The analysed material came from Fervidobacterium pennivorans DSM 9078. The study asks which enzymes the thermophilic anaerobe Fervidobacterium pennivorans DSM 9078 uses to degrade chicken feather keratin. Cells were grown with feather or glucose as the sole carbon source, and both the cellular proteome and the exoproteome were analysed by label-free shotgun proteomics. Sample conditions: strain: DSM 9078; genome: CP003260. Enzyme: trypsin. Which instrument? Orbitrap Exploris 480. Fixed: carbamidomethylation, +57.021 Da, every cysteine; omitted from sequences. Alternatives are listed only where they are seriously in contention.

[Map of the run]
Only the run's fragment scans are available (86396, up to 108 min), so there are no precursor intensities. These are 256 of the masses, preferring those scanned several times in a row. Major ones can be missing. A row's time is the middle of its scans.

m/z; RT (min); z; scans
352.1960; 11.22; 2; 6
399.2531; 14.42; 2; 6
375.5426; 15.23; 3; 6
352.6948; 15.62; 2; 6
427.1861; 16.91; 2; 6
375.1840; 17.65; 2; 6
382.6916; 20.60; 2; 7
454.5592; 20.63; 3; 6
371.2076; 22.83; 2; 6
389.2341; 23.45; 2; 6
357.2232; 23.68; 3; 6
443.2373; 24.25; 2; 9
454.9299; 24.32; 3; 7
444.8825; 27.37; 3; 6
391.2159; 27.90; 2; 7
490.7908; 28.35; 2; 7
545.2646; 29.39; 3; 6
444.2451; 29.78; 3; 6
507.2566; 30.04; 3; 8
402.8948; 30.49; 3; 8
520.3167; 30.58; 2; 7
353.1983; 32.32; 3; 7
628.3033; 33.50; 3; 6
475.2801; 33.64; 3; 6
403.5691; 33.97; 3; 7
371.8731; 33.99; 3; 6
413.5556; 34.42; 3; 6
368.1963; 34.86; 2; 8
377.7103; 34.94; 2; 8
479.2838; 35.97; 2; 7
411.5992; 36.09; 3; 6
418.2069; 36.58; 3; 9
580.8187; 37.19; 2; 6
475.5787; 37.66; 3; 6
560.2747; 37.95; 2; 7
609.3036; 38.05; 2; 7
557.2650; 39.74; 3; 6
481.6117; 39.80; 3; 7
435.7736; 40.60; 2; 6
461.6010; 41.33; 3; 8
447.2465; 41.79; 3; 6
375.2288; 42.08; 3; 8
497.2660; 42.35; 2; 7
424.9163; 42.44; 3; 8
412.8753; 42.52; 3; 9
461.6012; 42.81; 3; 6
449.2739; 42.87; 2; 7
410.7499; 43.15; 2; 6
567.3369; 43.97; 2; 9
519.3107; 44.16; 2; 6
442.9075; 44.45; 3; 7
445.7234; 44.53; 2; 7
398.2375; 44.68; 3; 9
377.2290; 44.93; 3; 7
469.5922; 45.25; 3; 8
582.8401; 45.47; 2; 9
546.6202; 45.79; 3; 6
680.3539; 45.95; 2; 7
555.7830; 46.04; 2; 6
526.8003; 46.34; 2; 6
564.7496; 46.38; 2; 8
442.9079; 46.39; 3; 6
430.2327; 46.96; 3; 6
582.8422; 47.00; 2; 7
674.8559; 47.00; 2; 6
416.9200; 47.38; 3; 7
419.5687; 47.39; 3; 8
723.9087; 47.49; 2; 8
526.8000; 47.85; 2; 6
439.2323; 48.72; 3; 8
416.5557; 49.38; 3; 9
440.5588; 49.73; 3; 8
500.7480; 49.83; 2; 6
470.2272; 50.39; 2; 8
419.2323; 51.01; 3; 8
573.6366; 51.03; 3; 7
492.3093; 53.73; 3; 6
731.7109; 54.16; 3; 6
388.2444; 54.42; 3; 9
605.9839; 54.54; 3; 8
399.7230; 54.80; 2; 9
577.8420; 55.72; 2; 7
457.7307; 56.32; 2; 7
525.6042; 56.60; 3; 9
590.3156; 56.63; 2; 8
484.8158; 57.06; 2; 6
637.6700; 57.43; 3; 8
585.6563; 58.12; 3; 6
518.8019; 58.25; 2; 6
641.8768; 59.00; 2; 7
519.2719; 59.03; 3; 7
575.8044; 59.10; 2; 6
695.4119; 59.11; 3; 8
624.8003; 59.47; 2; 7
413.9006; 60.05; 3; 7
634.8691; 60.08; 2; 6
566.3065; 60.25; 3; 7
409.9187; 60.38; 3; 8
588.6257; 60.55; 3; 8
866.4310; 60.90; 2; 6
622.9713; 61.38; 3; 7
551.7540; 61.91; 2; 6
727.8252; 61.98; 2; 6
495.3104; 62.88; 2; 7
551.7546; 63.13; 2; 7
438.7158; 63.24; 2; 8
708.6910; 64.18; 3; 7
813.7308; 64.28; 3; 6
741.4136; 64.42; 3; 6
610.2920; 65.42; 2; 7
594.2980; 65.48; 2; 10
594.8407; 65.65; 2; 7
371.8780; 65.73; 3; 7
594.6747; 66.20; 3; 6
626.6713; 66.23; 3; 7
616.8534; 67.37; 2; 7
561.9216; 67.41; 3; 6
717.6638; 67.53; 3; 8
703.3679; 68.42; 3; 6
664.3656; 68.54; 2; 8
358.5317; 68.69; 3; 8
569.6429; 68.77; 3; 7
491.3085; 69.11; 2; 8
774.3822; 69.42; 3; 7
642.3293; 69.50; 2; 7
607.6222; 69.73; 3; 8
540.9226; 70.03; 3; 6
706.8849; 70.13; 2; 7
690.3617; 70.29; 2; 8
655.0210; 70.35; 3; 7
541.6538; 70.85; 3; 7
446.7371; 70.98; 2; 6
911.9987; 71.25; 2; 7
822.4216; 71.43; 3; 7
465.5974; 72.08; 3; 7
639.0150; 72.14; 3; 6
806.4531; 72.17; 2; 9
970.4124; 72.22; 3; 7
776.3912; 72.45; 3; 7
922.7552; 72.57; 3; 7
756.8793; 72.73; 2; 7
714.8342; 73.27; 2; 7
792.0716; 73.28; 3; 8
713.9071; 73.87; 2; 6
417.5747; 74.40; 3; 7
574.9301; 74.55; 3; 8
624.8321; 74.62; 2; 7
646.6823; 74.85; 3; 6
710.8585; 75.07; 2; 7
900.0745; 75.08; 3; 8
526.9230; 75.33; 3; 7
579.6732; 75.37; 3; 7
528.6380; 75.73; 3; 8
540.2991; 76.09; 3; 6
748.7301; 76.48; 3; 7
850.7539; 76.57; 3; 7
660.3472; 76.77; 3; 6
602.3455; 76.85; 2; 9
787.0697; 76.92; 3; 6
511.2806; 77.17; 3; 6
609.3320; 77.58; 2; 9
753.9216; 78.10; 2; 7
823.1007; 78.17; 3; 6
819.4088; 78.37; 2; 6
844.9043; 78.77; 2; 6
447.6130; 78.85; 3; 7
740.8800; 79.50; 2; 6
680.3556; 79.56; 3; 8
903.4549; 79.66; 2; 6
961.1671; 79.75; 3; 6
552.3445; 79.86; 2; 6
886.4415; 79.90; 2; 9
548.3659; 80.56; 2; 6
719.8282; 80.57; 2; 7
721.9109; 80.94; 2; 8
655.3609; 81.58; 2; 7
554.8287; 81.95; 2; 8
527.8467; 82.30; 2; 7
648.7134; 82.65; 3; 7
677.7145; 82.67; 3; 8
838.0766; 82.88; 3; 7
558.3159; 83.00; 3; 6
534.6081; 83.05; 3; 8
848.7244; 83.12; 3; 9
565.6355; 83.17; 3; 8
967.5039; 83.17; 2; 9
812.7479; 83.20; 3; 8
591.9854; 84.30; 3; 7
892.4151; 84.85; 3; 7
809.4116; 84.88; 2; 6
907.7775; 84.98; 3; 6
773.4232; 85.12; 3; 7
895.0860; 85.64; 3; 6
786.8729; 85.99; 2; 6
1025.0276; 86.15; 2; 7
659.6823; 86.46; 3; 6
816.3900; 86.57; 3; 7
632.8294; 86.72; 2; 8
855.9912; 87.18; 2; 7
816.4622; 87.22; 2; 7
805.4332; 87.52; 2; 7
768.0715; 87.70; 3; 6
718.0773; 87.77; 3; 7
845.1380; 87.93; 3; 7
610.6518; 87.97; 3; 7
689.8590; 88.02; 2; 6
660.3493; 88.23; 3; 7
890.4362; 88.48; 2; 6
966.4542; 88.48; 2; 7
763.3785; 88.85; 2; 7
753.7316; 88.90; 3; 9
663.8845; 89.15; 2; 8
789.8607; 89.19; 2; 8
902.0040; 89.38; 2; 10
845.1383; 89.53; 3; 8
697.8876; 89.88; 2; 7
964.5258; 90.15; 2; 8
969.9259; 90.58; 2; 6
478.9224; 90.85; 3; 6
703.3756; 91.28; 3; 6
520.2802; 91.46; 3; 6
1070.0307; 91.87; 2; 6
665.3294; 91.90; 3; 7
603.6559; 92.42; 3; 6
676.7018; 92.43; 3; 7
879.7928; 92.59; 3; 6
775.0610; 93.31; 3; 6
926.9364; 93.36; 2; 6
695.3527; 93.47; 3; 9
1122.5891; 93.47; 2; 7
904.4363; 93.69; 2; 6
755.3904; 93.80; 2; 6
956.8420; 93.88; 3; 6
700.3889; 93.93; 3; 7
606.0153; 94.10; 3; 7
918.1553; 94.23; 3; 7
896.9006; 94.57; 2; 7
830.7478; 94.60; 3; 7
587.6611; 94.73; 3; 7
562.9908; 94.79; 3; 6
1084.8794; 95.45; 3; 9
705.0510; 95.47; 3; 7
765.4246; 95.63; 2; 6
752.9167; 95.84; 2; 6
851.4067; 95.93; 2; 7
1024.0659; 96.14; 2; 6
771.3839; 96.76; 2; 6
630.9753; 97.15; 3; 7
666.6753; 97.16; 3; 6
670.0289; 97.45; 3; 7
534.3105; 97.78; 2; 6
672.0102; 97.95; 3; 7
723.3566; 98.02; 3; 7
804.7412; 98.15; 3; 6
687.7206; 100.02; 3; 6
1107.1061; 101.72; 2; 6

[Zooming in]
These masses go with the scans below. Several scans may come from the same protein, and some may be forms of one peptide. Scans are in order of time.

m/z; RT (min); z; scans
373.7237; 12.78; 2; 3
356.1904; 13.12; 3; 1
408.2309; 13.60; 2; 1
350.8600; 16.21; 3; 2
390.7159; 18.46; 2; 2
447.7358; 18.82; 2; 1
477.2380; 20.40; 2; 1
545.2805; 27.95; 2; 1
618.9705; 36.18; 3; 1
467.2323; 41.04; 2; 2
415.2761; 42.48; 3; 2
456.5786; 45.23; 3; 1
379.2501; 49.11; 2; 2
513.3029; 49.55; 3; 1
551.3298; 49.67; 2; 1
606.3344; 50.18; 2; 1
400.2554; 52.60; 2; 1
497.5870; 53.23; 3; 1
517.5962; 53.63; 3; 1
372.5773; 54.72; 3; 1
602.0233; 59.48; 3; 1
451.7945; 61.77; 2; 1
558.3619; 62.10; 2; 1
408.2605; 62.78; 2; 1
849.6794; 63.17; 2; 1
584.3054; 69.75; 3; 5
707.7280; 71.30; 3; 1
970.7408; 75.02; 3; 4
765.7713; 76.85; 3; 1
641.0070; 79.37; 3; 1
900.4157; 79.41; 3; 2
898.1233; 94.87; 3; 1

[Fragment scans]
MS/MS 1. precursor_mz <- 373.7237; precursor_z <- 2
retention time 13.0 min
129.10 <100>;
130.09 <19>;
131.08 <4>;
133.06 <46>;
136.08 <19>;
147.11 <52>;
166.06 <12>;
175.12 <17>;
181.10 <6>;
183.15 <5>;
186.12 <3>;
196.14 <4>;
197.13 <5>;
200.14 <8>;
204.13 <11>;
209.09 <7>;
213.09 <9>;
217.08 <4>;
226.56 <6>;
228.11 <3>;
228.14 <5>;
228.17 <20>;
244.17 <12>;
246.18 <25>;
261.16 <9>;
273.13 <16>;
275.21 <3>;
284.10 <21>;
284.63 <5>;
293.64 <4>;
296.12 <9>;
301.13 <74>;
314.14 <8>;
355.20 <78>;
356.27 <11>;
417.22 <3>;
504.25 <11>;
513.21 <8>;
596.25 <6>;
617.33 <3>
ID: unknown

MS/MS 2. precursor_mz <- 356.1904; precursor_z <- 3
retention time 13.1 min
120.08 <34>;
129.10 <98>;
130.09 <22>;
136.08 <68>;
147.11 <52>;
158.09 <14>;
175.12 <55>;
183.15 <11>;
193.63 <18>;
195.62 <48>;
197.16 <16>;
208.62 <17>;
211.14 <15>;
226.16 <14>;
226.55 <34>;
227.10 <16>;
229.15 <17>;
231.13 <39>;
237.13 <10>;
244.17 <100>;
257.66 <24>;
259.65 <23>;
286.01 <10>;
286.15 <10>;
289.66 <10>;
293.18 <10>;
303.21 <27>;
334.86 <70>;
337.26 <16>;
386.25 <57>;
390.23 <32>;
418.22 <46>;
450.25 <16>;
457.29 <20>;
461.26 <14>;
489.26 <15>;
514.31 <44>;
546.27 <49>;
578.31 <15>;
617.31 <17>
ID: GRGFAGAM(ox)KR 99%
Explained peaks:
120.08	F immonium
158.09	y1-NH3
175.12	y1
257.66	y5-CH4SO 2+
289.66	y5 2+
303.21	y2
334.86	precursor-CH4SO 3+
386.25	y3-CH4SO
390.23	a4
418.22	b4
450.25	y3
457.29	y4-CH4SO
461.26	a5
489.26	b5
514.31	y5-CH4SO
578.31	y5
617.31	b7

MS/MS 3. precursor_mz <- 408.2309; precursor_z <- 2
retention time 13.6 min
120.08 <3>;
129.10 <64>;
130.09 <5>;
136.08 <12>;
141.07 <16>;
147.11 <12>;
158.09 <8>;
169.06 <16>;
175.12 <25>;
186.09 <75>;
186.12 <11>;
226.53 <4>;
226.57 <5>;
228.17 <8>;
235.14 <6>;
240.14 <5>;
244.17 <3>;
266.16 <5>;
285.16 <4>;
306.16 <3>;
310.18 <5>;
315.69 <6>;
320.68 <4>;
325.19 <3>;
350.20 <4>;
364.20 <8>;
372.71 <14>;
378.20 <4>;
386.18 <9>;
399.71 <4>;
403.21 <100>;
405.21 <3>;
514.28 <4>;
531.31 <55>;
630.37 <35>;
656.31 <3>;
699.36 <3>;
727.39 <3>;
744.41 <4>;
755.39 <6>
ID: ANVKPMR 99%
Explained peaks:
158.09	a2
169.06	b2-NH3
175.12	y1
186.09	b2
228.17	int VK
266.16	y4 2+
285.16	b3
306.16	y2
315.69	y5 2+
364.20	y6-NH3 2+
372.71	y6 2+
386.18	y3-NH3
399.71	precursor-NH3 2+
403.21	y3
514.28	y4-NH3
531.31	y4
630.37	y5
727.39	y6-NH3
744.41	y6

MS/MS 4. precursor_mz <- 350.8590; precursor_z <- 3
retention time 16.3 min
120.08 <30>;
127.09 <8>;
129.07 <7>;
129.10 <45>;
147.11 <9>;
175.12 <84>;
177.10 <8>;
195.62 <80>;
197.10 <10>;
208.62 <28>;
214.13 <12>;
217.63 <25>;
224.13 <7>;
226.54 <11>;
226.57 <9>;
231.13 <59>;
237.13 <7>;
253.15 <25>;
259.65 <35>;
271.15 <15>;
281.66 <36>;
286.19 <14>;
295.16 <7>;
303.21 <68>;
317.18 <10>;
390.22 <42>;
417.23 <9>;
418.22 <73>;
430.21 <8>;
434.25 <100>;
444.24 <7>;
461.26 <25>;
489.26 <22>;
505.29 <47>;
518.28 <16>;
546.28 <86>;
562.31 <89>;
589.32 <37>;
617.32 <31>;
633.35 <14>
Compared with scan 2, this peptide measures about 15.99 Da lighter. Shared peaks include scan 2's b4, b5, b7, y1 and y2. Moved by the same mass, divided by the ion's charge: scan 2's y3 to 434.25, y5 to 562.31, y5 2+ to 281.66.
ID: GRGFAGAMKR 99%
Explained peaks:
120.08	F immonium
129.07	int AG
175.12	y1
197.10	b2-NH3
214.13	b2
217.63	y3 2+
253.15	y4 2+
271.15	b3
281.66	y5 2+
286.19	y2-NH3
303.21	y2
317.18	y6 2+
390.22	a4
417.23	y3-NH3
418.22	b4
430.21	b9-NH3 2+
434.25	y3
461.26	a5
489.26	b5
505.29	y4
518.28	a6
546.28	b6
562.31	y5
589.32	a7
617.32	b7
633.35	y6

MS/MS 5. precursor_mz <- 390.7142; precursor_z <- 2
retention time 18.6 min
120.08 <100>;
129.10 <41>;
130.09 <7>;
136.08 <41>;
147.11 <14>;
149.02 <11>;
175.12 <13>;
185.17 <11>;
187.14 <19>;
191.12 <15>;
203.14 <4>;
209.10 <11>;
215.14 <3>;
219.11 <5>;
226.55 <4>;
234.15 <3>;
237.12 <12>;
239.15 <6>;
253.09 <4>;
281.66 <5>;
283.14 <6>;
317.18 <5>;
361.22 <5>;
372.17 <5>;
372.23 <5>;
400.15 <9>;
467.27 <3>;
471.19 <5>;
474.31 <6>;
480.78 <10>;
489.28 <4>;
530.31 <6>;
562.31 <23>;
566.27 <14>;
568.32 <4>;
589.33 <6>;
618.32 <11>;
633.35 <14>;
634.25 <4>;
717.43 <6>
Against scan 4, this peptide measures about 270.14 Da lighter. The peaks in common include scan 4's y1, y5, y5 2+, y6 and y6 2+. Shifted by that mass: scan 4's b5 to 219.11 (b2 here).
ID: FAGAMKR 80%
Explained peaks:
120.08	F immonium
175.12	y1
191.12	a2
219.11	b2
281.66	y5 2+
317.18	y6 2+
562.31	y5
633.35	y6

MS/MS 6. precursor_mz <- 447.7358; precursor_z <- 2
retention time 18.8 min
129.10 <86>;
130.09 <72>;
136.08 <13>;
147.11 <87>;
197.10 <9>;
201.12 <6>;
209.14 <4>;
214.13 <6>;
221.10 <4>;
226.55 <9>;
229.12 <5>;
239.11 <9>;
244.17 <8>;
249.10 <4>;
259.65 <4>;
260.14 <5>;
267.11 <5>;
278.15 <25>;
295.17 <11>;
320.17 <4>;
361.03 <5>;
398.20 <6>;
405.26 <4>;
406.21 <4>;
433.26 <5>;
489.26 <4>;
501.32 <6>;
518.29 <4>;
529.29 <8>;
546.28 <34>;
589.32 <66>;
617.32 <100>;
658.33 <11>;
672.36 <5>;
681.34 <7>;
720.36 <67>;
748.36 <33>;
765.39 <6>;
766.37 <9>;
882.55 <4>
Relative to scan 4, the neutral mass is about 156.10 Da lighter. Shared peaks include that scan's b2, b5, b6 and b7. Moved by the same mass: that scan's y2 to 147.11 (y1 here), y3 to 278.15 (y2 here), y5 to 406.21 (y4 here).
ID: GRGFAGAMK 99%
Explained peaks:
129.10	y1-H2O
130.09	y1-NH3
147.11	y1
197.10	b2-NH3
214.13	b2
260.14	y2-H2O
278.15	y2
406.21	y4
489.26	b5
518.29	a6
546.28	b6
589.32	a7
617.32	b7
681.34	y7
720.36	a8
748.36	b8

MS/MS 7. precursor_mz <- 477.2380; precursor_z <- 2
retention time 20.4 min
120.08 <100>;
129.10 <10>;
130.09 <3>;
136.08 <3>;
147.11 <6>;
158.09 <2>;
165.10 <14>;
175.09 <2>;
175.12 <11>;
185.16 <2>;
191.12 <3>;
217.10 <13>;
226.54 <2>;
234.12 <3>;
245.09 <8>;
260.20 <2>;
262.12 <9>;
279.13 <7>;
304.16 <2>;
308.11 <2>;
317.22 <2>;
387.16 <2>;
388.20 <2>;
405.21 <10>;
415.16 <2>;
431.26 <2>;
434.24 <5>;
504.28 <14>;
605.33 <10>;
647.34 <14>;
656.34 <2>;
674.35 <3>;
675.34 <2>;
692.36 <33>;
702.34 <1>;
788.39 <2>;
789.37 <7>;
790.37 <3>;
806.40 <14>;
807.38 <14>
ID: FNSTVTER 99%
Explained peaks:
120.08	F immonium
158.09	y1-NH3
175.12	y1
234.12	a2
245.09	b2-NH3
262.12	b2
304.16	y2
405.21	y3
504.28	y4
605.33	y5
674.35	y6-H2O
692.36	y6
788.39	y7-H2O
789.37	y7-NH3
806.40	y7

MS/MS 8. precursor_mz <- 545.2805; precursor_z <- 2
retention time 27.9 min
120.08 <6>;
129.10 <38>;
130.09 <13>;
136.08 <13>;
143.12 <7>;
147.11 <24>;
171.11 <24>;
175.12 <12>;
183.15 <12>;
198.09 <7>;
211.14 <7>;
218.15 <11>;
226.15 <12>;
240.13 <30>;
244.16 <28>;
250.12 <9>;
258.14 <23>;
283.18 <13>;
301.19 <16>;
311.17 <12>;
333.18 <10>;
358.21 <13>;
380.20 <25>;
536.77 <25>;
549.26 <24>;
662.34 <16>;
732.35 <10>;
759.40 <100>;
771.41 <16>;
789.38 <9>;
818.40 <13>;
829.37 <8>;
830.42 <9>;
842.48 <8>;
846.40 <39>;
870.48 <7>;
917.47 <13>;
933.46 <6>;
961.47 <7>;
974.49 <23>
ID: RWNFQGGPK 99%
Explained peaks:
120.08	F immonium
129.10	y1-H2O
130.09	y1-NH3
147.11	y1
226.15	y2-H2O
244.16	y2
283.18	y3-H2O
301.19	y3
358.21	y4
536.77	precursor-NH3 2+
732.35	b5
789.38	b6
818.40	a7
829.37	b7-NH3
846.40	b7
933.46	y8
Likely interfering peptide: LGSAPLSEGTR (2+), giving b2 171.11, y1 175.12, b3 258.14, y3 333.18, y5 549.26, y6 662.34, y7 759.40, y9 917.47, y10 974.49

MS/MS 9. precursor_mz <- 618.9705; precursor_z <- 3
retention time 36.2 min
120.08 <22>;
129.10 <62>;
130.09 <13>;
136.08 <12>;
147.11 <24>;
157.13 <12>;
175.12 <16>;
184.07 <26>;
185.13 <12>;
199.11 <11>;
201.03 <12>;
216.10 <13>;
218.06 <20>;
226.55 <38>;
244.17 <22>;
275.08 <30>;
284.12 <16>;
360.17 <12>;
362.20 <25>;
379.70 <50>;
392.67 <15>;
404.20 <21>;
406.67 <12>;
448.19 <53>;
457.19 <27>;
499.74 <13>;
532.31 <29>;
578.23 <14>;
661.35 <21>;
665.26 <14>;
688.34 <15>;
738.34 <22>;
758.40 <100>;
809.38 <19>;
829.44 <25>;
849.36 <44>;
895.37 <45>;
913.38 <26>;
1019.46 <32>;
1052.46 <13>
ID: STDHHSFTIAPEGISQK 99%
Explained peaks:
120.08	F immonium
129.10	y1-H2O
130.09	y1-NH3
147.11	y1
157.13	int IA-CO
185.13	int IA
216.10	int SQ
284.12	int PEG
362.20	y3
379.70	y7 2+
406.67	b7 2+
448.19	b8-H2O 2+
457.19	b8 2+
532.31	y5
578.23	b5
661.35	y6
665.26	b6
738.34	b14-H2O 2+
758.40	y7
829.44	y8
895.37	b8-H2O
913.38	b8

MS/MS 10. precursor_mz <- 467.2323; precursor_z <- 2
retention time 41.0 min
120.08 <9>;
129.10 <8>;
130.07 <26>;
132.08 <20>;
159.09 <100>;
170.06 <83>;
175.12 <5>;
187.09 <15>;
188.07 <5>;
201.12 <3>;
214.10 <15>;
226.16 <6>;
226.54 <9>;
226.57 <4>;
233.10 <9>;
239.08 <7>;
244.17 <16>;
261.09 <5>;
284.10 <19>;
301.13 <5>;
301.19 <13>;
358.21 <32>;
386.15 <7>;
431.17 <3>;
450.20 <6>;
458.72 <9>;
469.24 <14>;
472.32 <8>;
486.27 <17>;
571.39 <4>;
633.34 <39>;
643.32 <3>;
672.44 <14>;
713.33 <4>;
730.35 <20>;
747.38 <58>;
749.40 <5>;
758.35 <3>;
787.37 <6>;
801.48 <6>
Compared with scan 8, the neutral mass is about 156.10 Da lighter. The peaks in common include that scan's y2, y3 and y4.
ID: WNFQGGPK 99%
Explained peaks:
120.08	F immonium
129.10	y1-H2O
159.09	W immonium
226.16	y2-H2O
244.17	y2
284.10	b2-NH3
301.13	b2
301.19	y3
358.21	y4
431.17	b3-NH3
458.72	precursor-NH3 2+
469.24	y5-NH3
486.27	y5
633.34	y6
730.35	y7-NH3
747.38	y7
Likely interfering peptide: METVVVVR (2+), giving y1 175.12, b2 261.09, y4 472.32, y5 571.39, y6 672.44, y7 801.48

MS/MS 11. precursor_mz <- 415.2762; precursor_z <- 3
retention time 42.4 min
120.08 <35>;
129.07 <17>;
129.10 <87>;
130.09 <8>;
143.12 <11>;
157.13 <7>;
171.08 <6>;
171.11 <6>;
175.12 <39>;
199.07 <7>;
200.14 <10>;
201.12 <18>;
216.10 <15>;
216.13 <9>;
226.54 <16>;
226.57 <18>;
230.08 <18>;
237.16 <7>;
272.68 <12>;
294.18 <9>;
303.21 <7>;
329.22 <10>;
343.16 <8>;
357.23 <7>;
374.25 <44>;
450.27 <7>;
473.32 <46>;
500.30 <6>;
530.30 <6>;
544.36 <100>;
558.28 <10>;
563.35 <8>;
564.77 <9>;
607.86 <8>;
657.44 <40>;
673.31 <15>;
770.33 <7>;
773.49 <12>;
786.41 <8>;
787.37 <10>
ID: KLTKPLLGVFK 90%
Explained peaks:
120.08	F immonium
129.10	y1-H2O
130.09	y1-NH3
294.18	y2
450.27	y4
563.35	y5
773.49	y7

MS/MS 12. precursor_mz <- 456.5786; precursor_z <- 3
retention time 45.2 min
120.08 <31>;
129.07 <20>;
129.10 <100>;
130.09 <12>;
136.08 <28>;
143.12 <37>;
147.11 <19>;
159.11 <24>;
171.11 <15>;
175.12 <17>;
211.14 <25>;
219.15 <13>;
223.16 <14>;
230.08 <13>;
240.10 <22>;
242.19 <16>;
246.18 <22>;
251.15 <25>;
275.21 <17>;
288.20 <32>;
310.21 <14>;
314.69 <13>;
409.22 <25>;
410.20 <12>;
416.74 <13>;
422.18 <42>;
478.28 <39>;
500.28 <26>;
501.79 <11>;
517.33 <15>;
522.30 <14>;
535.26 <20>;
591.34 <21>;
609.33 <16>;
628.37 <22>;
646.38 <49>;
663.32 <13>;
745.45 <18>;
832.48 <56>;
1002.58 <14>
ID: HLLNINQICSR 99%
Explained peaks:
175.12	y1
223.16	a2
251.15	b2
422.18	y3
478.28	b4
535.26	y4
663.32	y5

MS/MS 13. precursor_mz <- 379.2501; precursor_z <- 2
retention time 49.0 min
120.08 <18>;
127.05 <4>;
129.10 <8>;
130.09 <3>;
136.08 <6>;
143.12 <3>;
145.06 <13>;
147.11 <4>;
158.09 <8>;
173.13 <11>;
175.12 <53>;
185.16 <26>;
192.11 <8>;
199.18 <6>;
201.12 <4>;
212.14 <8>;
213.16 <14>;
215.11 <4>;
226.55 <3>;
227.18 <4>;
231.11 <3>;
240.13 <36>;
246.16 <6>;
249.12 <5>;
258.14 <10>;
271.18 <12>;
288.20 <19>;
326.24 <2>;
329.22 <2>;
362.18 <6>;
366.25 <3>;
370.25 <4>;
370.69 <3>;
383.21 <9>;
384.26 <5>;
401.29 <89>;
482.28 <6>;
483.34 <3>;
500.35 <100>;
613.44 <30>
ID: GSLVLIR 75%; GSLVIIR 25%
I/L variants: identical fragment masses.
Explained peaks (best match):
127.05	b2-H2O
145.06	b2
158.09	y1-NH3
173.13	int SL-CO
175.12	y1
185.16	int LV-CO
199.18	int LI-CO
201.12	int SL
213.16	int LV
227.18	int LI
240.13	b3-H2O
258.14	b3
271.18	y2-NH3
288.20	y2
326.24	int LVL
370.25	precursor-H2O 2+
384.26	y3-NH3
401.29	y3
500.35	y4
613.44	y5

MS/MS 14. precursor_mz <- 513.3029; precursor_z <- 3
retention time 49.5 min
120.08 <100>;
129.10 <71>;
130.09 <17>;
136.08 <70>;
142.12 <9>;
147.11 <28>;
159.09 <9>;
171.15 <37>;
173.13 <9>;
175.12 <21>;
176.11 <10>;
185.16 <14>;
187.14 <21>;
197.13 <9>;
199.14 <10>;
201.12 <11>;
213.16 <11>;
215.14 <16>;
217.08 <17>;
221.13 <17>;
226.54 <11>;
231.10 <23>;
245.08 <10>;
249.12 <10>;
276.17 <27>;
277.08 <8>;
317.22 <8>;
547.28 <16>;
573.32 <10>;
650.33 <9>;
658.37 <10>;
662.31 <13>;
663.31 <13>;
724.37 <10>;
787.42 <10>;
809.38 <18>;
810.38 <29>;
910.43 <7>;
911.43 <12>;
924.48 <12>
ID: VVKVDPENNLIAVK 60%
Explained peaks:
129.10	y1-H2O
130.09	y1-NH3
147.11	y1
171.15	a2
199.14	b2
317.22	y3

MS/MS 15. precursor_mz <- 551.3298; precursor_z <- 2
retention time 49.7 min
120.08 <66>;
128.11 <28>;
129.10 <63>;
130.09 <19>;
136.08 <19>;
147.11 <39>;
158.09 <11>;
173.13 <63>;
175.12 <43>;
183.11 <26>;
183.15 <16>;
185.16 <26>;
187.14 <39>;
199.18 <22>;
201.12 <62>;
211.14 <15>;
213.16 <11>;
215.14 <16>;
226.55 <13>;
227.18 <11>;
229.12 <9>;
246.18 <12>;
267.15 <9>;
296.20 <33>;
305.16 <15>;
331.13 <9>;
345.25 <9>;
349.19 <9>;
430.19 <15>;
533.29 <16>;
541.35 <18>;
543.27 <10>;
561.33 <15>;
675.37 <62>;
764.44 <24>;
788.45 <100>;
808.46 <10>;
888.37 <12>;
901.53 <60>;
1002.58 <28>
ID: VTILNSEVVK 99%
Explained peaks:
129.10	y1-H2O
130.09	y1-NH3
147.11	y1
173.13	a2
183.11	b2-H2O
187.14	int TI-CO
199.18	int IL-CO
201.12	b2
215.14	int TI
227.18	int IL
229.12	int EV
246.18	y2
296.20	b3-H2O
331.13	int NSE
345.25	y3
430.19	int NSEV
561.33	y5
675.37	y6
788.45	y7
901.53	y8
1002.58	y9

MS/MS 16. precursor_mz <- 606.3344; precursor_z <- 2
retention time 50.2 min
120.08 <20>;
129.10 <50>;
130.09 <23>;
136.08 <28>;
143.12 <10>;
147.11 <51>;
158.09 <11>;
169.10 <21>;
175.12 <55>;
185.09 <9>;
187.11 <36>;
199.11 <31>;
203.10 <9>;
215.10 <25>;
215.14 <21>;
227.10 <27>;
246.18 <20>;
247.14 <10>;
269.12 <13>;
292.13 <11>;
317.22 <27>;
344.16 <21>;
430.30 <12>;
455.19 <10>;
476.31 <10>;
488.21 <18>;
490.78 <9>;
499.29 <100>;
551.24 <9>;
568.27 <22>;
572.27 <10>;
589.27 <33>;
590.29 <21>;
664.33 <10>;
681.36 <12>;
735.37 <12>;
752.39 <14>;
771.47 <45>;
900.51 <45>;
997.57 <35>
ID: VDPENNLIAVK 99%
Explained peaks:
129.10	y1-H2O
130.09	y1-NH3
147.11	y1
187.11	a2
199.11	int PE-CO
215.10	b2
227.10	int PE
246.18	y2
317.22	y3
430.30	y4
455.19	int PENN
490.78	y9-NH3 2+
499.29	y9 2+
568.27	int PENNL
681.36	int PENNLI
771.47	y7
900.51	y8
997.57	y9

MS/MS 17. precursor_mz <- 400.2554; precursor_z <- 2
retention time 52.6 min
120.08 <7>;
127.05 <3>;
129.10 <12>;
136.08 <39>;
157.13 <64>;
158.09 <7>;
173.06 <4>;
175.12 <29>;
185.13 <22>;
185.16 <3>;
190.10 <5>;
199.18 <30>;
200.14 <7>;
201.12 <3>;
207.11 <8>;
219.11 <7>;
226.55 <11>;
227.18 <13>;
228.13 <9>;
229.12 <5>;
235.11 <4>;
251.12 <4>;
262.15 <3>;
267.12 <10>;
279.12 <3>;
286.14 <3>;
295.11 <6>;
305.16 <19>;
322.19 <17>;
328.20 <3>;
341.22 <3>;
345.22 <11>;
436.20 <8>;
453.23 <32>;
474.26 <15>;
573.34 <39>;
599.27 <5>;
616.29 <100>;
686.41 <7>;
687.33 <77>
ID: LLVEIGR 99%
Explained peaks:
158.09	y1-NH3
175.12	y1
199.18	a2
227.18	b2
328.20	y3-NH3
345.22	y3
474.26	y4
573.34	y5
686.41	y6

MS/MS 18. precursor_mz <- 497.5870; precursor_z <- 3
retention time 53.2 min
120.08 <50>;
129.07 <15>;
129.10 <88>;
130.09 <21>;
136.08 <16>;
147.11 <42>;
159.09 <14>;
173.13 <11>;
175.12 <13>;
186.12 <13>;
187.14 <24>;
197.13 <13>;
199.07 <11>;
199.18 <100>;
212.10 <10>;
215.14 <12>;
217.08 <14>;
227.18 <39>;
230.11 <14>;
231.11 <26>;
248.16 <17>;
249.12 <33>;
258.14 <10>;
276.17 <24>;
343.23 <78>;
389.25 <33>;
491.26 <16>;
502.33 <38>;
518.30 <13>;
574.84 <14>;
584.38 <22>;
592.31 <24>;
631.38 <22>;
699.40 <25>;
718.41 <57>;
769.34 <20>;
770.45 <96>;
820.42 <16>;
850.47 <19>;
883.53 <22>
ID: QEGDKIDITGWTK 90%
Explained peaks:
129.10	y1-H2O
130.09	y1-NH3
147.11	y1
159.09	W immonium
230.11	a2
248.16	y2
491.26	y4
592.31	y5
769.34	b7-NH3
820.42	y7

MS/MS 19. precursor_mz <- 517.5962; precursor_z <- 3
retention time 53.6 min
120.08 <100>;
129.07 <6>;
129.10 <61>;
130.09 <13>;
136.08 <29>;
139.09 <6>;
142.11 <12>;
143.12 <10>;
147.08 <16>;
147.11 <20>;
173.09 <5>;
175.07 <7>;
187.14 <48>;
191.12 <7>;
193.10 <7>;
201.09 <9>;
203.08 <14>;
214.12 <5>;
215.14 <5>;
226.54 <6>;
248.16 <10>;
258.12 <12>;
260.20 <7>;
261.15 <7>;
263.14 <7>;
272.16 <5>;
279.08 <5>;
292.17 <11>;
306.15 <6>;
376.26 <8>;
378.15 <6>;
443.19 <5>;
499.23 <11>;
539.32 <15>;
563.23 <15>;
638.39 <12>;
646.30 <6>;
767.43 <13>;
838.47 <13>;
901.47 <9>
ID: SSEAFKEYSYVLK 90%
Explained peaks:
120.08	F immonium
129.10	y1-H2O
130.09	y1-NH3
136.08	Y immonium
147.08	a2
147.11	y1
175.07	b2
260.20	y2
646.30	b11 2+
901.47	y7
Likely interfering peptide: M(ox)MVNAFAEVYKTK (3+), giving y2 248.16, b2 279.08, y3 376.26, b3 378.15, y4 539.32, b5 563.23, y5 638.39, y6 767.43, y7 838.47

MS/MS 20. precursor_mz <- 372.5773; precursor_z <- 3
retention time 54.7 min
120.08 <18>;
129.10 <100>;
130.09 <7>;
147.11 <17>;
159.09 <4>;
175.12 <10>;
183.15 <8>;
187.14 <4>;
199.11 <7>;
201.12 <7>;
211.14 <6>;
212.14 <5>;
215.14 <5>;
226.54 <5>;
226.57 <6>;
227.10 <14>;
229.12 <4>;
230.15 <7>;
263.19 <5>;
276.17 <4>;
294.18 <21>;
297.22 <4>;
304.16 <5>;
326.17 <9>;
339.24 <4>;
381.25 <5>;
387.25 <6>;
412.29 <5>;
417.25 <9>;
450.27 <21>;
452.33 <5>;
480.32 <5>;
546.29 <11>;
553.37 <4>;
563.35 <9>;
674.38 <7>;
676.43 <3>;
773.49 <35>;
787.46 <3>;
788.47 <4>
Relative to scan 11, this peptide measures about 128.10 Da lighter. The peaks in common include that scan's y2, y4, y5 and y7.
ID: LTKPLLGVFK 99%
Explained peaks:
120.08	F immonium
129.10	y1-H2O
130.09	y1-NH3
147.11	y1
187.14	a2
215.14	b2
276.17	y2-H2O
294.18	y2
304.16	int GVF
339.24	int KPL
381.25	int PLLG
387.25	y7 2+
450.27	y4
480.32	int PLLGV
553.37	b5
563.35	y5
676.43	y6
773.49	y7

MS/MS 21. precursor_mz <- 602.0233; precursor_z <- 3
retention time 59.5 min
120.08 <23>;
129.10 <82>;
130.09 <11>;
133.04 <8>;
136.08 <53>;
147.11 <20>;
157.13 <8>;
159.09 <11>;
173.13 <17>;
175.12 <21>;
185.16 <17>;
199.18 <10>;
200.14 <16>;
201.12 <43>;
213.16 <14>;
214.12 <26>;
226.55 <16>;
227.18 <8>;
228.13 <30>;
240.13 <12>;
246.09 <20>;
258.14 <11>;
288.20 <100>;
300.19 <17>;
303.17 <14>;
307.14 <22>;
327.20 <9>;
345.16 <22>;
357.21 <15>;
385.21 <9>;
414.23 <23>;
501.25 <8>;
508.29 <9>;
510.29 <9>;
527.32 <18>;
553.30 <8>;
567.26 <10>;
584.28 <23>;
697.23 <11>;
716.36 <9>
ID: unassigned

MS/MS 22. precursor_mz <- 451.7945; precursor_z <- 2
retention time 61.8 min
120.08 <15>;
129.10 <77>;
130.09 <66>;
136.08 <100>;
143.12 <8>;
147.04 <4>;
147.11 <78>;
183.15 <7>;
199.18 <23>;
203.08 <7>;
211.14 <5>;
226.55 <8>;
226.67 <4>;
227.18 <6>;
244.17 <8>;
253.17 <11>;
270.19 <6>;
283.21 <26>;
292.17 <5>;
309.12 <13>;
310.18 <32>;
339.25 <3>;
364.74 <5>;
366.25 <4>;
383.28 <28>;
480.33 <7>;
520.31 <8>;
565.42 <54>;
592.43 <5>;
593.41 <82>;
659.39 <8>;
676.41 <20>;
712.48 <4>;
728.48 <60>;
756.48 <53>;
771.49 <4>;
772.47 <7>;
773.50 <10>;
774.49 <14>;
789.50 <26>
ID: RLLM(ox)LLK 25%
Explained peaks:
129.10	y1-H2O
130.09	y1-NH3
147.11	y1
253.17	b2-NH3
270.19	b2
366.25	b3-NH3
383.28	b3
520.31	y4
728.48	a6
756.48	b6

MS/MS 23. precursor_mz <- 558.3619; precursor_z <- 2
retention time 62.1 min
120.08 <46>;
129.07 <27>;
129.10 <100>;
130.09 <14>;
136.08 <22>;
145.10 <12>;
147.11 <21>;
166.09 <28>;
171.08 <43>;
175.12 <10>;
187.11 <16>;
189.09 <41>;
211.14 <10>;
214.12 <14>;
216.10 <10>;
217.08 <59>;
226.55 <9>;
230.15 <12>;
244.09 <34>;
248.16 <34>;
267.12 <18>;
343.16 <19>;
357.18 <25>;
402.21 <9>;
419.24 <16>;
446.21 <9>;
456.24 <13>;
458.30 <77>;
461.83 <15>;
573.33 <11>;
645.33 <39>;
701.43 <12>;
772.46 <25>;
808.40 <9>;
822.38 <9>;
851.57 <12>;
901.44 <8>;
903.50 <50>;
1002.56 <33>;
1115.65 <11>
ID: KLTKPLLGVF 60%
Explained peaks:
120.08	F immonium
166.09	y1
851.57	b8

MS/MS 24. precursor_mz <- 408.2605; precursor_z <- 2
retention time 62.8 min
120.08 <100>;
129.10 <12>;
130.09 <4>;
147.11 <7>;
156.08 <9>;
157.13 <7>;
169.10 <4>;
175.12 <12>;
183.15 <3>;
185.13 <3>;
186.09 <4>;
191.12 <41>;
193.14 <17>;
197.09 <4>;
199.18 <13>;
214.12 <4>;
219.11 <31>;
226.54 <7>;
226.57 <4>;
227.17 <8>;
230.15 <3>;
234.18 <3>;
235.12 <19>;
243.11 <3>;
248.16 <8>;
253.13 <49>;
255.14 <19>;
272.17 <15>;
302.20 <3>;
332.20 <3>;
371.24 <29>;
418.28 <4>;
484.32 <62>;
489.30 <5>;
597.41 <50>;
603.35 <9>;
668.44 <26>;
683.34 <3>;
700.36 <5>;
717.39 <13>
ID: FAIIVPR 99%
Explained peaks:
120.08	F immonium
157.13	int AI-CO
175.12	y1
185.13	int AI
191.12	a2
199.18	int II-CO
219.11	b2
227.17	int II
255.14	y2-NH3
272.17	y2
332.20	b3
371.24	y3
484.32	y4
597.41	y5
668.44	y6

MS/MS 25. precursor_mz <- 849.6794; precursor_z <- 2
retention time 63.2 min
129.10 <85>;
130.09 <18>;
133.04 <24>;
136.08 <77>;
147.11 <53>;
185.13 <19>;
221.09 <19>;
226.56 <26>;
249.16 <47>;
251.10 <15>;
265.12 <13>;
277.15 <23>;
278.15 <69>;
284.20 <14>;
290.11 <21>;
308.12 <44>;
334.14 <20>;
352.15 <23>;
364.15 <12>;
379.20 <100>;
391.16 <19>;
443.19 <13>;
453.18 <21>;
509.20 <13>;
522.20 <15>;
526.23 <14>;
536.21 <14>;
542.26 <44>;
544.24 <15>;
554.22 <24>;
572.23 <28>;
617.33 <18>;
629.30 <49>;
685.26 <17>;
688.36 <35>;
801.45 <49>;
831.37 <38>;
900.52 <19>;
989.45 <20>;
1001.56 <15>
ID: no reliable match

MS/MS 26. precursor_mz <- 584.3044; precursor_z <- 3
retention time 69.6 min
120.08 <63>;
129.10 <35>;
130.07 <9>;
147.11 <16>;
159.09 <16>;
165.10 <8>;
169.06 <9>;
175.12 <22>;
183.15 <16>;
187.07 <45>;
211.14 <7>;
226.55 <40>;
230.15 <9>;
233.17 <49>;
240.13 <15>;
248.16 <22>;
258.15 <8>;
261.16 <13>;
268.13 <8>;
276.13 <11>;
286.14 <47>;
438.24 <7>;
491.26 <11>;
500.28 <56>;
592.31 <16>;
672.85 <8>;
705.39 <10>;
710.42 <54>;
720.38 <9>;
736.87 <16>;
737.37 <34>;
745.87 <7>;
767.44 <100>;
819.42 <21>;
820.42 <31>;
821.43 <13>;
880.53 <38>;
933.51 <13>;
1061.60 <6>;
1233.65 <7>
Compared with scan 18, the neutral mass is about 260.15 Da heavier. The peaks in common include that scan's y1, y2, y4, y5 and y7.
ID: IFQEGDKIDITGWTK 99%
Explained peaks:
120.08	F immonium
129.10	y1-H2O
147.11	y1
159.09	W immonium
230.15	y2-H2O
233.17	a2
248.16	y2
261.16	b2
491.26	y4
592.31	y5
672.85	y12-H2O 2+
705.39	y6
736.87	y13-H2O 2+
737.37	y13-NH3 2+
745.87	y13 2+
819.42	y14 2+
820.42	y7
933.51	y8
1061.60	y9
1233.65	y11

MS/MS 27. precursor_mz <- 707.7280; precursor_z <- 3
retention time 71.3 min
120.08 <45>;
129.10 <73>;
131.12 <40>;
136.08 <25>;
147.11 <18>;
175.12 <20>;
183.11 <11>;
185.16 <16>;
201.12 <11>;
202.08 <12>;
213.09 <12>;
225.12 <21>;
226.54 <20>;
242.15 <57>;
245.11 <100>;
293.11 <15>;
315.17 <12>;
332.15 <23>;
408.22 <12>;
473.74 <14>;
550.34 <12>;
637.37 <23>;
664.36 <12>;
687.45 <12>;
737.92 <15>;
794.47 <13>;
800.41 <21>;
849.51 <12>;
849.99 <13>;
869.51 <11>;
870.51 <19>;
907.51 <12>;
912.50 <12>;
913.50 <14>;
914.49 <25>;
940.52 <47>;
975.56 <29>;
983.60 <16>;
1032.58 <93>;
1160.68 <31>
ID: IQYELSNLKGPQTVVYLR 90%
Explained peaks:
136.08	Y immonium
175.12	y1
225.12	b2-NH3
242.15	b2
315.17	int LSN
550.34	y4
737.92	y13 2+
794.47	y14 2+
940.52	y16 2+
975.56	y8
1032.58	y9
1160.68	y10

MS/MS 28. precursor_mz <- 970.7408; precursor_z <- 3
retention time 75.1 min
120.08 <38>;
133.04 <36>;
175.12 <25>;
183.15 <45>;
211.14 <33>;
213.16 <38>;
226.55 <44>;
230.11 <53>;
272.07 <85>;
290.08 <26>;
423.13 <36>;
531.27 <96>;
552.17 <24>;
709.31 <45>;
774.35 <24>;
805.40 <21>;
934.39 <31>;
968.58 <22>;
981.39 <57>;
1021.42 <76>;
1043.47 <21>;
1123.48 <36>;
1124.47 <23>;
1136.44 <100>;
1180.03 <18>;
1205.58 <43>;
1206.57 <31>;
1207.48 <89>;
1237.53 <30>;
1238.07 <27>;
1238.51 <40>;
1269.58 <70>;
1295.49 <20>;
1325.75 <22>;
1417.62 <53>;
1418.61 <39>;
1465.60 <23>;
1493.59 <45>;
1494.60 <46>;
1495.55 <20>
ID: none found

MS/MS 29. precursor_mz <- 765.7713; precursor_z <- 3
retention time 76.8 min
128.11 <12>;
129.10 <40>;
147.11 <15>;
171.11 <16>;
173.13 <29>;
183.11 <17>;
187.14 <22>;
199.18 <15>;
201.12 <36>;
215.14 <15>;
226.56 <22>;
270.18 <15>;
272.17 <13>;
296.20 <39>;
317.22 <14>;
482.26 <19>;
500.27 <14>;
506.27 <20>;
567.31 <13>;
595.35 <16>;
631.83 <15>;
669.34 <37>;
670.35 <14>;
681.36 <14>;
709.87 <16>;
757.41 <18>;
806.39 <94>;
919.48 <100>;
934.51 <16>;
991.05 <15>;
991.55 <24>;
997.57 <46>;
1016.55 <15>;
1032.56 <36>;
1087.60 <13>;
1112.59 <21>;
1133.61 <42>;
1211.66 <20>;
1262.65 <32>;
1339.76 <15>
ID: VTILNSEVVKVDPENNLIAVK picked at isotope +1 99%
Explained peaks:
129.10	y1-H2O
147.11	y1
173.13	a2
183.11	b2-H2O
201.12	b2
296.20	b3-H2O
317.22	y3
757.41	b7
934.51	y17 2+
991.05	y18 2+
991.55	y18 2+ 13C
997.57	y9
1016.55	b19-NH3 2+
1112.59	y10
1211.66	y11
1339.76	y12

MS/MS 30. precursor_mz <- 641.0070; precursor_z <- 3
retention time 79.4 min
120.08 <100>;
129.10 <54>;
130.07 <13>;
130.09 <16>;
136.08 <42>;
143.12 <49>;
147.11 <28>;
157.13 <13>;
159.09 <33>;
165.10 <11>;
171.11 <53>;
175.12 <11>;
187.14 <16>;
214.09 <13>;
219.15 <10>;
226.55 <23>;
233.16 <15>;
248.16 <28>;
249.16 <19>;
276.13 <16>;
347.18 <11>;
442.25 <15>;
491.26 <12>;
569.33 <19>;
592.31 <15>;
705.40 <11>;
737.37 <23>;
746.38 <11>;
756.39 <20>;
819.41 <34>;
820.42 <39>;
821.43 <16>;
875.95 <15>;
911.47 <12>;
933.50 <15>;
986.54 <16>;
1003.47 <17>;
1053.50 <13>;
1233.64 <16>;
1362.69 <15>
Against scan 26, the neutral mass is about 170.11 Da heavier. Shared peaks include scan 26's y2, y4, y5, y6, y7, y8, y11 and y14 2+.
ID: VAIFQEGDKIDITGWTK 99%
Explained peaks:
120.08	F immonium
129.10	y1-H2O
130.09	y1-NH3
143.12	a2
147.11	y1
159.09	W immonium
171.11	b2
248.16	y2
276.13	int FQ
491.26	y4
592.31	y5
705.40	y6
737.37	y13-NH3 2+
819.41	y14 2+
820.42	y7
875.95	y15 2+
911.47	y16 2+
933.50	y8
1233.64	y11
1362.69	y12

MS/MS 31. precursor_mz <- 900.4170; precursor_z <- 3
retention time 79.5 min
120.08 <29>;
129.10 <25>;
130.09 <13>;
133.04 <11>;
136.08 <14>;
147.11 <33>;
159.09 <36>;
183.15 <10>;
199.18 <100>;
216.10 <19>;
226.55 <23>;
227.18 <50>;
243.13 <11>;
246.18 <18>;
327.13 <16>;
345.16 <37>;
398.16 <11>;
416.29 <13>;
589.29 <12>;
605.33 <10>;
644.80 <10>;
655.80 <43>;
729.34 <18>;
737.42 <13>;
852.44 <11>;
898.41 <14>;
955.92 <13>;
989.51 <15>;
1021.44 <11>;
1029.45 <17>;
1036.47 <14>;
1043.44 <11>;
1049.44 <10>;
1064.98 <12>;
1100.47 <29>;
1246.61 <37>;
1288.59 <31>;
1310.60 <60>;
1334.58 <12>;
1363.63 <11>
ID: unidentified

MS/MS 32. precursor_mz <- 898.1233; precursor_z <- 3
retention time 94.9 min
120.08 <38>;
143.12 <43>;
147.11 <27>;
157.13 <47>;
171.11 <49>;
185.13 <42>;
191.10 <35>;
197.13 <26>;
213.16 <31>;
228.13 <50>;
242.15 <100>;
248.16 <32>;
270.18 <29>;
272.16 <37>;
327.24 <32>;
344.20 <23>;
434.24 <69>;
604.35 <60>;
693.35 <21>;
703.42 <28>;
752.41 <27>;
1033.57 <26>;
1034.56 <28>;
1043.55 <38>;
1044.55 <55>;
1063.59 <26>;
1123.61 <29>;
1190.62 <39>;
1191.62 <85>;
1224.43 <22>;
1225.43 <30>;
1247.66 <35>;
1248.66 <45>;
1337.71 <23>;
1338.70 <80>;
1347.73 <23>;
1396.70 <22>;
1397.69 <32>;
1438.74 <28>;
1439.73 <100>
ID: FSNCIGNLSPVPVAHFITPFSPYK 60%
Explained peaks:
120.08	F immonium
147.11	y1
752.41	y13 2+
1438.74	b14-H2O

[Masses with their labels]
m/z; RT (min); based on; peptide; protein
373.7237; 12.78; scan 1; unlabelled; -
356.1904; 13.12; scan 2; GRGFAGAM(ox)KR; rplC
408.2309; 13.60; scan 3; ANVKPMR; rplC
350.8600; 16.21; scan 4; GRGFAGAMKR; rplC
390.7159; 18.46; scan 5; FAGAMKR (uncertain); rplC, if the peptide is right
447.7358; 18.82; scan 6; GRGFAGAMK; rplC
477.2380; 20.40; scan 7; FNSTVTER; ribH
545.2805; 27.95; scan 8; RWNFQGGPK; rplC
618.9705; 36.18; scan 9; STDHHSFTIAPEGISQK; Fe-S oxidoreductase (H9UAJ9)
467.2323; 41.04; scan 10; WNFQGGPK; rplC
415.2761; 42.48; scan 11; KLTKPLLGVFK; rplC
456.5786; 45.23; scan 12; HLLNINQICSR; Fe-S oxidoreductase (H9UAJ9)
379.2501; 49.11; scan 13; GSLVLIR (I or L uncertain); rplC
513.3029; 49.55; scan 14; VVKVDPENNLIAVK (uncertain); rplC, if the peptide is right
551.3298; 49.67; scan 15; VTILNSEVVK; rplC
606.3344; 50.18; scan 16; VDPENNLIAVK; rplC
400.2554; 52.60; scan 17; LLVEIGR; Fe-S oxidoreductase (H9UAJ9)
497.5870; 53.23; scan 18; QEGDKIDITGWTK; rplC
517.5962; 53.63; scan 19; SSEAFKEYSYVLK; Fe-S oxidoreductase (H9UAJ9)
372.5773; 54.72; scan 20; LTKPLLGVFK; rplC
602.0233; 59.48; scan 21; unlabelled; -
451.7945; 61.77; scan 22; RLLM(ox)LLK (only a guess); Fe-S oxidoreductase (H9UAJ9), if the peptide is right
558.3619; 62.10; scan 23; KLTKPLLGVF (uncertain); rplC, if the peptide is right
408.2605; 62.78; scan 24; FAIIVPR; ribH
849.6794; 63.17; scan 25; unlabelled; -
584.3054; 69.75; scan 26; IFQEGDKIDITGWTK; rplC
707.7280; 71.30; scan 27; IQYELSNLKGPQTVVYLR; Fe-S oxidoreductase (H9UAJ9)
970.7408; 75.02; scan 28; unlabelled; -
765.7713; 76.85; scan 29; VTILNSEVVKVDPENNLIAVK picked at isotope +1; rplC
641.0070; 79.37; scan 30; VAIFQEGDKIDITGWTK; rplC
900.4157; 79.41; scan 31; unlabelled; -
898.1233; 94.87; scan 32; FSNCIGNLSPVPVAHFITPFSPYK (uncertain); Fe-S oxidoreductase (H9UAJ9), if the peptide is right

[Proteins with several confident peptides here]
- Scans 2, 3, 4, 6, 8, 10, 11, 13, 15, 16, 18, 20, 26, 29 and 30: 14 peptides of Large ribosomal subunit protein uL3 (rplC, H9UD97). These scans cover residues 59-69, 71-77, 98-132, 169-189 and 197-203 of its 210 residues. Scans 5, 14 and 23 may belong here too.
- Scans 7 and 24: 2 peptides of 6,7-dimethyl-8-ribityllumazine synthase (ribH, H9UBM3). These scans cover residues 24-38 of its 166 residues.
- Scans 9, 12, 17, 19 and 27: 5 peptides of Fe-S oxidoreductase (Ferpe_0402, H9UAJ9). These scans cover residues 6-18, 178-188, 221-227, 312-328 and 444-461 of its 468 residues. Scans 22 and 32 may belong here too.